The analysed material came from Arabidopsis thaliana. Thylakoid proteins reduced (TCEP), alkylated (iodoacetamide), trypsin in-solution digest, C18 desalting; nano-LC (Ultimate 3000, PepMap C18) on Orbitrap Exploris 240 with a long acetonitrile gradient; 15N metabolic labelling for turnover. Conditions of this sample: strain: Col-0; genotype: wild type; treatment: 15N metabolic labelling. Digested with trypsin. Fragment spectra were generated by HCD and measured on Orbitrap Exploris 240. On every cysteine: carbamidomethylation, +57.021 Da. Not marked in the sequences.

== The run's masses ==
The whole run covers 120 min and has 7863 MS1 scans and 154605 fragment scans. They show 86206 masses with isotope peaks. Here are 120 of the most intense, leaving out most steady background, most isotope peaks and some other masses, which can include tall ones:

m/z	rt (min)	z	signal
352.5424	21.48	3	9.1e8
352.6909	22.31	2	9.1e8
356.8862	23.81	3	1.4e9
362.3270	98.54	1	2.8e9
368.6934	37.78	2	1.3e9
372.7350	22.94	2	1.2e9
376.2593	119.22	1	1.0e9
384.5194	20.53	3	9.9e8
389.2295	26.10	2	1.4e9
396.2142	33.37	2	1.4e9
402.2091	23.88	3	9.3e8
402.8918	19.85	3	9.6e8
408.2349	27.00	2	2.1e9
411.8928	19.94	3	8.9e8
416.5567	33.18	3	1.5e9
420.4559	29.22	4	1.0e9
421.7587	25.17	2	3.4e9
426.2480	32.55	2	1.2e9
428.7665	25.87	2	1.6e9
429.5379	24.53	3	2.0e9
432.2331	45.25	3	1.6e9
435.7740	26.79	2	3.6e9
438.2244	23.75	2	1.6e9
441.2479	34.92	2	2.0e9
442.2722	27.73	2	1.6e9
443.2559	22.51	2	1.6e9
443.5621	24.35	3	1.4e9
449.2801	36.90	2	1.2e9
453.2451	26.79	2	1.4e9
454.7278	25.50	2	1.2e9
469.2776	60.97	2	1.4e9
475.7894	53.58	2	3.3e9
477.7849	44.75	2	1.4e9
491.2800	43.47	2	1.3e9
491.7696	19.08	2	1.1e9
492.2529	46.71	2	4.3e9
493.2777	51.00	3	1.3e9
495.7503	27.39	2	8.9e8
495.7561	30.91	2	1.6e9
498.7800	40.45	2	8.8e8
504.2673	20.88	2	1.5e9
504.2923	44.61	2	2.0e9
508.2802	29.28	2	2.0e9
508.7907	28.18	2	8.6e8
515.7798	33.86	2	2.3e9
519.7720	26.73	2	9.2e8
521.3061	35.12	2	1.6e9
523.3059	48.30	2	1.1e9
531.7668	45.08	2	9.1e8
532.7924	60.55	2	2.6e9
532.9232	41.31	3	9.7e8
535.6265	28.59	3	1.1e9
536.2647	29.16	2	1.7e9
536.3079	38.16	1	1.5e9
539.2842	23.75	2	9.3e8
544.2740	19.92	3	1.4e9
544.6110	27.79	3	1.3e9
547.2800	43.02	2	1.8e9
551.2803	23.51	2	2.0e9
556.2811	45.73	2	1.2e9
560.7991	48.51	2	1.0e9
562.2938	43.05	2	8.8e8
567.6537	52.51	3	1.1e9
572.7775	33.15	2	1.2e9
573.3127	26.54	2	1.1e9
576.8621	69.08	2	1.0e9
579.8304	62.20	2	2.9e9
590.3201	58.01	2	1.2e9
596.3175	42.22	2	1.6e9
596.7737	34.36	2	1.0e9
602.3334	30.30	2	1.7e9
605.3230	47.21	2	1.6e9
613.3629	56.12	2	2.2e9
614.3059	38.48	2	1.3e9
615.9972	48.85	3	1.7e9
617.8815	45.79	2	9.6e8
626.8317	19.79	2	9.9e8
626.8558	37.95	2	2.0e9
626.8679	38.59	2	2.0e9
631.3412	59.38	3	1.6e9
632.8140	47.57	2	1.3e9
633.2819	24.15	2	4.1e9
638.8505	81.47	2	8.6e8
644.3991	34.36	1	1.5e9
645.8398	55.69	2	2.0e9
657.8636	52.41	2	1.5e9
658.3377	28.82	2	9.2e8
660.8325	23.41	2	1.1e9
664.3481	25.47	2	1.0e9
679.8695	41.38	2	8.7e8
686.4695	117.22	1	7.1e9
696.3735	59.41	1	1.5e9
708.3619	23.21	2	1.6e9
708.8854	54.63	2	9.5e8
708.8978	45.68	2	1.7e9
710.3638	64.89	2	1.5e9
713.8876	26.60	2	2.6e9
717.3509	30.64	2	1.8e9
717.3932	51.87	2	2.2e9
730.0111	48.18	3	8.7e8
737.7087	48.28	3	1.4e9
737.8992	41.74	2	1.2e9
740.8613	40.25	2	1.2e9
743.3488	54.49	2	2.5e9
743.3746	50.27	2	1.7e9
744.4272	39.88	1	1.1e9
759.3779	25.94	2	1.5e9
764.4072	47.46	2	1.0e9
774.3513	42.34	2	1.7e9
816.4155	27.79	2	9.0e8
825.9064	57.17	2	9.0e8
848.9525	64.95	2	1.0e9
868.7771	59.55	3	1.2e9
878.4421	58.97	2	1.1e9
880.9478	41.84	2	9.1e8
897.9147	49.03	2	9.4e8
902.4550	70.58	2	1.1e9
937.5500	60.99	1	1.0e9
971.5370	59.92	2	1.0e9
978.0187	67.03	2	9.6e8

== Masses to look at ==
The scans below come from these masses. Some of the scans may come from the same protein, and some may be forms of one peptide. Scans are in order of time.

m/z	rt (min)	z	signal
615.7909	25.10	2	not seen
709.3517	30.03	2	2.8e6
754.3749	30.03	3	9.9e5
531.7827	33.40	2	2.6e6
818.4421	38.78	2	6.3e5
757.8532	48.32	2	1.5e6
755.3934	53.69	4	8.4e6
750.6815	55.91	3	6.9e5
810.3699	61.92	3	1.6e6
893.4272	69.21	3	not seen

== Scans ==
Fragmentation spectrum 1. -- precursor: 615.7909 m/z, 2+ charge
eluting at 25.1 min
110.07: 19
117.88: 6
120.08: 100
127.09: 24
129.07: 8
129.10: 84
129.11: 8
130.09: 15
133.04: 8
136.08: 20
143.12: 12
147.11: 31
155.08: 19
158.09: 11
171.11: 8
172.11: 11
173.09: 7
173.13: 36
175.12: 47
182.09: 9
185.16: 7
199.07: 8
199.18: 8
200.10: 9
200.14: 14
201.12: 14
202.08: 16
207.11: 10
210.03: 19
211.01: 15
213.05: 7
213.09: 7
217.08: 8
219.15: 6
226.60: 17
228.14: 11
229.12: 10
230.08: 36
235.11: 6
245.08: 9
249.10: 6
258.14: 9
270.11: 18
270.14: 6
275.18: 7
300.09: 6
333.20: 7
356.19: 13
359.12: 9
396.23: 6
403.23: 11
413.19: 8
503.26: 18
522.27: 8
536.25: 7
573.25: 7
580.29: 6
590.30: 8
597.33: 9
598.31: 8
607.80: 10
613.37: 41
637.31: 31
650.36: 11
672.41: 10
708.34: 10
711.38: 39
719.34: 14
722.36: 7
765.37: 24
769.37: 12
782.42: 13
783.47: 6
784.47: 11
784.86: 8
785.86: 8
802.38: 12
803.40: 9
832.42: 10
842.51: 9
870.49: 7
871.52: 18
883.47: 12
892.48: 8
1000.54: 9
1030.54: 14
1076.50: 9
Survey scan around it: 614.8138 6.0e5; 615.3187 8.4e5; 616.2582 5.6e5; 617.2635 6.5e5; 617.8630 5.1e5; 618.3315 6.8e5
Candidate: GPDELESPMQK
P(correct): 90%
Source protein: Conserved oligomeric Golgi complex subunit 5 (COG5, Q9C9V9)
Peak annotations:
147.11  y1
275.18  y2
503.26  y4
590.30  y5
719.34  y6
832.42  y7
1076.50  y9
155.08  b2
270.11  b3
129.10  y1-18
130.09  y1-17
258.14  y2-17
127.09  a2

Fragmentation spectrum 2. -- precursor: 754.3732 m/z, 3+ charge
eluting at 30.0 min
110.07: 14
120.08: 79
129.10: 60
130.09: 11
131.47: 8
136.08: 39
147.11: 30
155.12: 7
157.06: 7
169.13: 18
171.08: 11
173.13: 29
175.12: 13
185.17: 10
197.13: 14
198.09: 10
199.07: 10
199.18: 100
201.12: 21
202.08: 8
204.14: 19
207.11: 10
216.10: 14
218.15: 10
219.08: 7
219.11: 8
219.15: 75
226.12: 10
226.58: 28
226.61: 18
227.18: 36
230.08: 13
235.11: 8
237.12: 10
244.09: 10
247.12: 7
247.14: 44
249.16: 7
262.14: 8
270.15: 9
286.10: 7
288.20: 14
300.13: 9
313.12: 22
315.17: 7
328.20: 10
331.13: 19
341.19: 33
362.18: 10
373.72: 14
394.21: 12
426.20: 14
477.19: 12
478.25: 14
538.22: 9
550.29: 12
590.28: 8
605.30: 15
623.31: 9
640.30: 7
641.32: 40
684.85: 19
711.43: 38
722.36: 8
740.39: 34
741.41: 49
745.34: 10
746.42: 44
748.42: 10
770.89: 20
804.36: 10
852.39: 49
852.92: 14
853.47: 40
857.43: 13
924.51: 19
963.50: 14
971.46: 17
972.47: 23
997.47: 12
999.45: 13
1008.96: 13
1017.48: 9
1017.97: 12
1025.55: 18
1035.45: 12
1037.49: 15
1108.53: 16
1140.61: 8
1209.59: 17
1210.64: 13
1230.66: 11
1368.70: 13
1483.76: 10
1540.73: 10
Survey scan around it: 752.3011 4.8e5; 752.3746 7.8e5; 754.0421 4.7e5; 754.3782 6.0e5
Candidate: ILDNTYGN(deam)GTANTALVYHHGK as its M+1 isotope
P(correct): 90%
Source protein: Carotenoid 9,10(9',10')-cleavage dioxygenase 1 (CCD1, O65572)
Peak annotations:
147.11  y1
204.14  y2
341.19  y3
478.25  y4
641.32  y5
740.39  y6
853.47  y7
924.51  y8
1025.55  y9
1210.64  y11
1368.70  y13
684.85  y13(2+)
1483.76  y14
1540.73  y15
770.89  y15(2+)
852.39  y16(2+)
1017.48  y19(2+)
227.18  b2
129.10  y1-18
130.09  y1-17
362.18  y6-17(2+)
1008.96  y19-17(2+)
199.18  a2
230.08  int(GN(deam)G)
313.12  int(DNT-18)
331.13  int(DNT)
110.07  H immonium
136.08  Y immonium

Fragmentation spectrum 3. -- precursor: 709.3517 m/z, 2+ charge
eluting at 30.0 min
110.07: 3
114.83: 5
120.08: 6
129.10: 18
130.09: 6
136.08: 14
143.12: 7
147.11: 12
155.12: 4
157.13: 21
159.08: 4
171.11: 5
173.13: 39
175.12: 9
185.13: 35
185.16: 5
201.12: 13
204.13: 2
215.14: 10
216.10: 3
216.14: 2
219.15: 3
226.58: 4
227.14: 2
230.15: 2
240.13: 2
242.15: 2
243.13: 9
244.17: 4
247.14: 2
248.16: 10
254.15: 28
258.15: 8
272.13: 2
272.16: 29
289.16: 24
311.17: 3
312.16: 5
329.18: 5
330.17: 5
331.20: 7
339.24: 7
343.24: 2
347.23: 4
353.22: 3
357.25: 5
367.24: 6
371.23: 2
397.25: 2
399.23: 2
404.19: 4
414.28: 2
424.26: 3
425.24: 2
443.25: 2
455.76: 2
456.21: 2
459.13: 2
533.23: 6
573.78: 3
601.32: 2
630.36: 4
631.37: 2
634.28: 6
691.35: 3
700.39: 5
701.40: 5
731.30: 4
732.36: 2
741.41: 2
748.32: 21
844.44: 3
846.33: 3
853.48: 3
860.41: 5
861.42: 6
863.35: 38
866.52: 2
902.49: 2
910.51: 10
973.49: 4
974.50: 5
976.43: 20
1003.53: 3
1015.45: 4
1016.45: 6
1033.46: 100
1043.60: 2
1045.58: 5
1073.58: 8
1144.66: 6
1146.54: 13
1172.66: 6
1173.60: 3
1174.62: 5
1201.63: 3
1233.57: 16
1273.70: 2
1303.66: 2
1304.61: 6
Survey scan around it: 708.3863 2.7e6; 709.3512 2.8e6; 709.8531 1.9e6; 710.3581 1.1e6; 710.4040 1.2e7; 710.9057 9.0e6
Candidate: LASIGLDNTEDNR
P(correct): 99%
Source protein: Fructose-bisphosphate aldolase 3, chloroplastic (FBA3, Q9ZU52)
Peak annotations:
175.12  y1
289.16  y2
404.19  y3
533.23  y4
634.28  y5
748.32  y6
863.35  y7
976.43  y8
1033.46  y9
1146.54  y10
573.78  y10(2+)
1233.57  y11
1304.61  y12
185.13  b2
272.16  b3
731.30  y6-17
1015.45  y9-18
254.15  b3-18
367.24  b4-18
424.26  b5-18
157.13  a2
244.17  a3
143.12  int(IG-28)
159.08  int(AS)
171.11  int(IG)
173.13  int(SI-28)
201.12  int(SI)
216.10  int(NT)
240.13  int(SIG-18)
258.15  int(SIG)
329.18  int(ASIG)
371.23  int(SIGL)
399.23  int(IGLD)

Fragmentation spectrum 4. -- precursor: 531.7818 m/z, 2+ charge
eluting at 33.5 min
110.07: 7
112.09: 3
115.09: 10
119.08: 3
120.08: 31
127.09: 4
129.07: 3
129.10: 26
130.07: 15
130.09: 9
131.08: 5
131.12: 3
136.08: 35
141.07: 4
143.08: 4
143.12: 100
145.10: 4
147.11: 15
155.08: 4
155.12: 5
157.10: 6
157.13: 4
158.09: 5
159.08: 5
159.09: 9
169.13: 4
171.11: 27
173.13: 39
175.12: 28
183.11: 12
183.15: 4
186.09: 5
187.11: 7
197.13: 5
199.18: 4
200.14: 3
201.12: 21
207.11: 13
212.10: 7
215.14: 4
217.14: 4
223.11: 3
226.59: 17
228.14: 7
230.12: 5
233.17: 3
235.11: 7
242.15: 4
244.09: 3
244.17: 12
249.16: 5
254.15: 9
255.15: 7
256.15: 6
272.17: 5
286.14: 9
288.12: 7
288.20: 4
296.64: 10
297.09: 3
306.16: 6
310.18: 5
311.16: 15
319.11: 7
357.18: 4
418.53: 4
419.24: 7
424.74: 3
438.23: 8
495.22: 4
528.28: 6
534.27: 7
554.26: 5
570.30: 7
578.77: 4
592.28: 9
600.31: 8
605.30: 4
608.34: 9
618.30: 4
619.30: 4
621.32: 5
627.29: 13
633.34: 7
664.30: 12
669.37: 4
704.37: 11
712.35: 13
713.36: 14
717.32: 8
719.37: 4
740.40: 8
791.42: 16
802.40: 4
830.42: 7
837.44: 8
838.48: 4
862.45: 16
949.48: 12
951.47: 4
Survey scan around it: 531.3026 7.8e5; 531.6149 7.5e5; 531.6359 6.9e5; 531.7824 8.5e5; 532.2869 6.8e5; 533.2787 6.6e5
Candidate: LSASAVDFPR
P(correct): 99%
Source protein: Carotenoid 9,10(9',10')-cleavage dioxygenase 1 (CCD1, O65572)
Peak annotations:
175.12  y1
272.17  y2
419.24  y3
534.27  y4
633.34  y5
704.37  y6
791.42  y7
862.45  y8
949.48  y9
201.12  b2
158.09  y1-17
255.15  y2-17
183.11  b2-18
254.15  b3-18
173.13  a2
244.17  a3
212.10  int(ASA-18)
230.12  int(ASA)
286.14  int(AVD)
112.09  R-17 immonium
120.08  F immonium

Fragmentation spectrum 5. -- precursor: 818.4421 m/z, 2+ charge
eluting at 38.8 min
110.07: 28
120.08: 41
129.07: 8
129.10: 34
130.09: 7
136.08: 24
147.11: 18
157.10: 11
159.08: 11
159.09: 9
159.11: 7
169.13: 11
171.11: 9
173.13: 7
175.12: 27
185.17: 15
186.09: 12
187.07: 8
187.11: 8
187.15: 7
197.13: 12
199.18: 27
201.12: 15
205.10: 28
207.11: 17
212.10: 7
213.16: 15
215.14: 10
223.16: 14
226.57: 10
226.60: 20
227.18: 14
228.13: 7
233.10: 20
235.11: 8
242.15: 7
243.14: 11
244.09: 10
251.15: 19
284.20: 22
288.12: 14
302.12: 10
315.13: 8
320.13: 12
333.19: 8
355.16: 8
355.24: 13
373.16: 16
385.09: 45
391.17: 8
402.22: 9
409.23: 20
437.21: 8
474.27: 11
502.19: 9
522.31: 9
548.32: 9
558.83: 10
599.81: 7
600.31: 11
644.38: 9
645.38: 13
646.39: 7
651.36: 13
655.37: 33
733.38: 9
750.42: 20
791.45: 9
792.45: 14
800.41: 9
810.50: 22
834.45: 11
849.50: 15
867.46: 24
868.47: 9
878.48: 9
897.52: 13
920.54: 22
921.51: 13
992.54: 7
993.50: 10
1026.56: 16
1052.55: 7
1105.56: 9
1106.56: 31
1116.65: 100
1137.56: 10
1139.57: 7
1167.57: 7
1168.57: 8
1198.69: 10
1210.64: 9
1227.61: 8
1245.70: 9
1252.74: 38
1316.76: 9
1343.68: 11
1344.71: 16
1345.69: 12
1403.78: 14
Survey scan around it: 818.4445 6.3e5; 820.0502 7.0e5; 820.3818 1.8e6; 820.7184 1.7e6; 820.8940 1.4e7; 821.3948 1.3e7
Candidate: TMSAEPVAVVELPHR
P(correct): 90%
Source protein: Carotenoid 9,10(9',10')-cleavage dioxygenase 1 (CCD1, O65572)
Peak annotations:
175.12  y1
409.23  y3
522.31  y4
651.36  y5
750.42  y6
849.50  y7
920.54  y8
1116.65  y10
558.83  y10(2+)
1245.70  y11
1316.76  y12
1403.78  y13
233.10  b2
320.13  b3
391.17  b4
1227.61  b12
302.12  b3-18
373.16  b4-18
502.19  b5-18
205.10  a2
288.12  int(SAE)
110.07  H immonium

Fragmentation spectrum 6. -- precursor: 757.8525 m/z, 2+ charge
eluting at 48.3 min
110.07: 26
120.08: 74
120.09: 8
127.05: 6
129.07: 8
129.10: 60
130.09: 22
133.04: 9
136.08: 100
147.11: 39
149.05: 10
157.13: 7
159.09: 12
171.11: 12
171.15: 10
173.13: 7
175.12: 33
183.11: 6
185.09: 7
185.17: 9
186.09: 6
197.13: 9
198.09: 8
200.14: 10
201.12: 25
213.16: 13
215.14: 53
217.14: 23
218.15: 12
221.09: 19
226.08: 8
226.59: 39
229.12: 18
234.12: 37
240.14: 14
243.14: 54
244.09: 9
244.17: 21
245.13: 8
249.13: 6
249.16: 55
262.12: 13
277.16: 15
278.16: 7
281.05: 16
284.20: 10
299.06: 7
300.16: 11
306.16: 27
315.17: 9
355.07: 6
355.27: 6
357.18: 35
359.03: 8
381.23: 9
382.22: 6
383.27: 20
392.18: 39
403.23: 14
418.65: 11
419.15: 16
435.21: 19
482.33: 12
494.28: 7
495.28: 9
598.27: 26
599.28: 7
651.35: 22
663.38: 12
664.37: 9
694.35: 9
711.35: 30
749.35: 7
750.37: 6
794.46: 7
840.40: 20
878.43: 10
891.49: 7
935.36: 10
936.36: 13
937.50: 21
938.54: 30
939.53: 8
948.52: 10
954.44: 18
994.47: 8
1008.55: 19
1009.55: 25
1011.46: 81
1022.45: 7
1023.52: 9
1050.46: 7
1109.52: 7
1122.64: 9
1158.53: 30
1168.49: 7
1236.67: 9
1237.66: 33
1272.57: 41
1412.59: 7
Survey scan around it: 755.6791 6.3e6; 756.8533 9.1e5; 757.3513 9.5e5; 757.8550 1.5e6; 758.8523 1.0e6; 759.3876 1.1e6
Candidate: LENFGNELYEMR
P(correct): 99%
Source protein: Carotenoid 9,10(9',10')-cleavage dioxygenase 1 (CCD1, O65572)
Peak annotations:
175.12  y1
306.16  y2
435.21  y3
598.27  y4
711.35  y5
840.40  y6
954.44  y7
1011.46  y8
1158.53  y9
1272.57  y10
243.14  b2
357.18  b3
215.14  a2
120.08  F immonium
136.08  Y immonium

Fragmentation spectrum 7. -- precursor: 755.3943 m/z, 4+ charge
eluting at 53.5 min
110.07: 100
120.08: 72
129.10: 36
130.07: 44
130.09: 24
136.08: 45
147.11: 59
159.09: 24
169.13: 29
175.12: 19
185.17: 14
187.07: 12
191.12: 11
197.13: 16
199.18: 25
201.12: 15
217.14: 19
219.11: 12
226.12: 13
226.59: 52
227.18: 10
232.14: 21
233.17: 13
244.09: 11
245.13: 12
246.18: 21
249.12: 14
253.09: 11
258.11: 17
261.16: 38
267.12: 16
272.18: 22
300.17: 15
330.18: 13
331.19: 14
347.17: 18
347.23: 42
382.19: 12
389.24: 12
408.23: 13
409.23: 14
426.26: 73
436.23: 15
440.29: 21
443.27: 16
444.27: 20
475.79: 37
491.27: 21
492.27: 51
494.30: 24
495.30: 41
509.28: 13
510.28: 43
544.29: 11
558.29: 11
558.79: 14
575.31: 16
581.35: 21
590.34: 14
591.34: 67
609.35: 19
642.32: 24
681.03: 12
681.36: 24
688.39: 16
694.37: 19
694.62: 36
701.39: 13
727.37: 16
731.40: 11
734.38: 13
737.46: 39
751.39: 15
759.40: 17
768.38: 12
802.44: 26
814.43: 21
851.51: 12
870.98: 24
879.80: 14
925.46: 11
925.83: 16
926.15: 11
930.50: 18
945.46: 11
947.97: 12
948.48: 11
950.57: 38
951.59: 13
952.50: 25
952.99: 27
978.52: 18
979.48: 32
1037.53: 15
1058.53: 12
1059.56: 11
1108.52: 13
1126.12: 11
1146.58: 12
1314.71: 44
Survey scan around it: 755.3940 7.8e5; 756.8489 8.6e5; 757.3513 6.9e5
Candidate: LMHDASLPLHYLSGNFAPIRDETPPVK
P(correct): 90%
Source protein: Carotenoid 9,10(9',10')-cleavage dioxygenase 1 (CCD1, O65572)
Peak annotations:
147.11  y1
246.18  y2
440.29  y4
408.23  y11(3+)
814.43  y15(2+)
870.98  y16(2+)
952.50  y17(2+)
681.03  y18(3+)
1126.12  y20(2+)
879.80  y24(3+)
694.37  y25(4+)
245.13  b2
382.19  b3
768.38  b7
978.52  b9
558.29  b10(2+)
129.10  y1-18
130.09  y1-17
759.40  b14-18(2+)
925.46  b17-18(2+)
217.14  a2
110.07  H immonium
120.08  F immonium
136.08  Y immonium
558.79  b10(2+)+i
694.62  y25(4+)+i

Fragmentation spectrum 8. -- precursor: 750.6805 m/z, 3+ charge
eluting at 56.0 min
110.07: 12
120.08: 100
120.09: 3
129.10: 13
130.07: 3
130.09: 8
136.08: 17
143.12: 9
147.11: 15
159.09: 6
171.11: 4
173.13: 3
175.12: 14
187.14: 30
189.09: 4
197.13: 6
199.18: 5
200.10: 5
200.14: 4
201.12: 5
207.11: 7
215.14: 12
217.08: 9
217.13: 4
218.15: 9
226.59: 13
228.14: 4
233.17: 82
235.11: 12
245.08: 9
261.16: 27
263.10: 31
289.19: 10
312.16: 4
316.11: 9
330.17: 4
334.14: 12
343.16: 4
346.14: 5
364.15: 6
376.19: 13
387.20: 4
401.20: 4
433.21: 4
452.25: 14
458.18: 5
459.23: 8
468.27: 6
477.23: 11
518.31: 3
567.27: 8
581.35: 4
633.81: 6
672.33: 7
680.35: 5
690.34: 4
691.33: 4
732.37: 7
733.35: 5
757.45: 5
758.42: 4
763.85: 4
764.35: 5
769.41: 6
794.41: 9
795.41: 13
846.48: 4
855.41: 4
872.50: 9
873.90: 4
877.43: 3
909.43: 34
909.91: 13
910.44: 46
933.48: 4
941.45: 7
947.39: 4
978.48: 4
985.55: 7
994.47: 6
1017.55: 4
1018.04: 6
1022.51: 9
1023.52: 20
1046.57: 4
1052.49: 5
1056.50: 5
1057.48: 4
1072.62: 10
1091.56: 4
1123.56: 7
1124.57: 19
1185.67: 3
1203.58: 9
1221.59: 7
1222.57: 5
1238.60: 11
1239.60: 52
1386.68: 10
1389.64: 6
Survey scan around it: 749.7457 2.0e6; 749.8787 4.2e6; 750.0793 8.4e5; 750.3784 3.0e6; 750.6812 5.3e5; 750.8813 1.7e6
Candidate: FDAVAGYHWFDGDGMIHGVR
P(correct): 99%
Source protein: Carotenoid 9,10(9',10')-cleavage dioxygenase 1 (CCD1, O65572)
Peak annotations:
175.12  y1
468.27  y4
581.35  y5
769.41  y7
941.45  y9
1056.50  y10
1389.64  y12
763.85  y13(2+)
873.90  y15(2+)
994.47  y18(2+)
263.10  b2
334.14  b3
433.21  b4
235.11  a2
228.14  int(VAG)
110.07  H immonium
120.08  F immonium
136.08  Y immonium
159.09  W immonium
764.35  y13(2+)+i
Likely interfering peptide: LFDTIDNLDYAAK, 2+, precursor 749.88. Ions: y1 147.11, y2 218.15, b2 261.16, y3 289.19, b3 376.19, y4 452.25, b4 477.23, y8 909.43, y10 1123.56

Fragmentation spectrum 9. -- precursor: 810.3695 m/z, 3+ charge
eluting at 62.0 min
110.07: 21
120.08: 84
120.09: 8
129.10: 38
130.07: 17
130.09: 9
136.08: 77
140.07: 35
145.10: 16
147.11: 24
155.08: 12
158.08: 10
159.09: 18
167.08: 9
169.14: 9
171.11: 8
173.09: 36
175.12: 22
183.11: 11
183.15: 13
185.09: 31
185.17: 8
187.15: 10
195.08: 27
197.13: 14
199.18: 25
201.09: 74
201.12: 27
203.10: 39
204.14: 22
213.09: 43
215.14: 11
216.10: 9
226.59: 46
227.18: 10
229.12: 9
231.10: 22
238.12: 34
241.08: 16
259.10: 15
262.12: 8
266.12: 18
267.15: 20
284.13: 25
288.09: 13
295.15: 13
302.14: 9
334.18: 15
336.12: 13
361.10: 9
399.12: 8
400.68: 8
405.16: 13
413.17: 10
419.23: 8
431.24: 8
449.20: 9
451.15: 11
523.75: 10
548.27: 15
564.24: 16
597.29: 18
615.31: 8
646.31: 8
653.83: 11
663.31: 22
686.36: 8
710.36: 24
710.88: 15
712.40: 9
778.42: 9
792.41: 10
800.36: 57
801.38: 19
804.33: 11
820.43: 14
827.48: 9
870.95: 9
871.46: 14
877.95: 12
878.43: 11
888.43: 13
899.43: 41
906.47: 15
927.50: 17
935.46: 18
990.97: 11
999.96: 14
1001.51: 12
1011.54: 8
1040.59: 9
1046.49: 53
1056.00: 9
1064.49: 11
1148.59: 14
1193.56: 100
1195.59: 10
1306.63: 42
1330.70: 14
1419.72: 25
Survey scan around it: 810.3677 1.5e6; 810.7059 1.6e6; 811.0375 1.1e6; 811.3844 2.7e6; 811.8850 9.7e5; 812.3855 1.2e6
Candidate: ETAEEDDGYLIFFVHDENTGK
P(correct): 99%
Source protein: Carotenoid 9,10(9',10')-cleavage dioxygenase 1 (CCD1, O65572)
Peak annotations:
147.11  y1
204.14  y2
419.23  y4
548.27  y5
663.31  y6
800.36  y7
400.68  y7(2+)
899.43  y8
1046.49  y9
523.75  y9(2+)
1193.56  y10
597.29  y10(2+)
653.83  y11(2+)
1419.72  y12
710.36  y12(2+)
999.96  y17(2+)
1064.49  y18(2+)
231.10  b2
302.14  b3
129.10  y1-18
130.09  y1-17
990.97  y17-18(2+)
213.09  b2-18
284.13  b3-18
413.17  b4-18
203.10  a2
145.10  int(TA-28)
155.08  int(TA-18)
173.09  int(TA)
199.18  int(LI-28)
201.09  int(AE)
216.10  int(NT)
227.18  int(LI)
241.08  int(EE-18)
259.10  int(EE)
267.15  int(FF-28)
288.09  int(DDG)
295.15  int(FF)
334.18  int(GYL)
336.12  int(DGY)
449.20  int(DGYL)
451.15  int(DDGY)
110.07  H immonium
120.08  F immonium
136.08  Y immonium

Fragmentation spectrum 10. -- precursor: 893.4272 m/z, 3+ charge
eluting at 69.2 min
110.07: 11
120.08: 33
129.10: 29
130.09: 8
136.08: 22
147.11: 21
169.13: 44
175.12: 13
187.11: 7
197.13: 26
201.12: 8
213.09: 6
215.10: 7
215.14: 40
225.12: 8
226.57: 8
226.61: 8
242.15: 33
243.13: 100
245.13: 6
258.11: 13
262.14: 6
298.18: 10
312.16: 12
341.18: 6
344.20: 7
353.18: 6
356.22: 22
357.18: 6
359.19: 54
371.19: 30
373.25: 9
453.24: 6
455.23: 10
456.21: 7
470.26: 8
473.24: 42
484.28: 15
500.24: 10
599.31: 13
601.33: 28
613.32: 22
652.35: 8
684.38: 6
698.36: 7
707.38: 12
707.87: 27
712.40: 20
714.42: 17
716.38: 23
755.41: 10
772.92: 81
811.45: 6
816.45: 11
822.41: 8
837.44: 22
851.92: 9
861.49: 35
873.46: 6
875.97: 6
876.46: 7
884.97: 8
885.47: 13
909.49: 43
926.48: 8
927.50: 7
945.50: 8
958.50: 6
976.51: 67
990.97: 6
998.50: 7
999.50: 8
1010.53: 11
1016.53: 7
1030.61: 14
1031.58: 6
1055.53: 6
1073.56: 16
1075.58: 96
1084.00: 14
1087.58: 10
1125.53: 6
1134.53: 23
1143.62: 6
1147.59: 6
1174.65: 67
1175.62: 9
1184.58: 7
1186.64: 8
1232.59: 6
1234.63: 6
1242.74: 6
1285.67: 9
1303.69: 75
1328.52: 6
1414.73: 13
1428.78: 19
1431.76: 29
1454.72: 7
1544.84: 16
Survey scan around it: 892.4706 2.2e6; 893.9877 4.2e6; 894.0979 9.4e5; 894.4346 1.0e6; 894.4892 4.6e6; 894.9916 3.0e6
Candidate: VDPVTGEMFTFGYSHTPPYLTYR
P(correct): 90%
Source protein: Carotenoid 9,10(9',10')-cleavage dioxygenase 1 (CCD1, O65572)
Peak annotations:
175.12  y1
909.49  y7
1010.53  y8
1147.59  y9
1234.63  y10
1454.72  y12
851.92  y14(2+)
990.97  y16(2+)
1084.00  y18(2+)
1134.53  y19(2+)
1232.59  y21(2+)
215.10  b2
312.16  b3
698.36  y5-17
1125.53  y19-18(2+)
187.11  a2
110.07  H immonium
120.08  F immonium
136.08  Y immonium

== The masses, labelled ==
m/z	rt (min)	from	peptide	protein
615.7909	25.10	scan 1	GPDELESPMQK	COG5
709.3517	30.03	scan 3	LASIGLDNTEDNR	FBA3
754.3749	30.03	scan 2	ILDNTYGN(deam)GTANTALVYHHGK as its M+1 isotope	CCD1
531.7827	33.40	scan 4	LSASAVDFPR	CCD1
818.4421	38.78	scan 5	TMSAEPVAVVELPHR	CCD1
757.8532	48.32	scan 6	LENFGNELYEMR	CCD1
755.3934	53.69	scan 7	LMHDASLPLHYLSGNFAPIRDETPPVK	CCD1
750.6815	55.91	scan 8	FDAVAGYHWFDGDGMIHGVR	CCD1
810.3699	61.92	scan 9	ETAEEDDGYLIFFVHDENTGK	CCD1
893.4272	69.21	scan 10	VDPVTGEMFTFGYSHTPPYLTYR	CCD1

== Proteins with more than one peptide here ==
- Scans 2, 4, 5, 6, 7, 8, 9 and 10: 8 peptides of Carotenoid 9,10(9',10')-cleavage dioxygenase 1 (CCD1, O65572). These scans cover residues 37-63, 88-107, 162-182, 225-247, 370-381, 394-403, 473-493 and 503-517 of its 538 residues.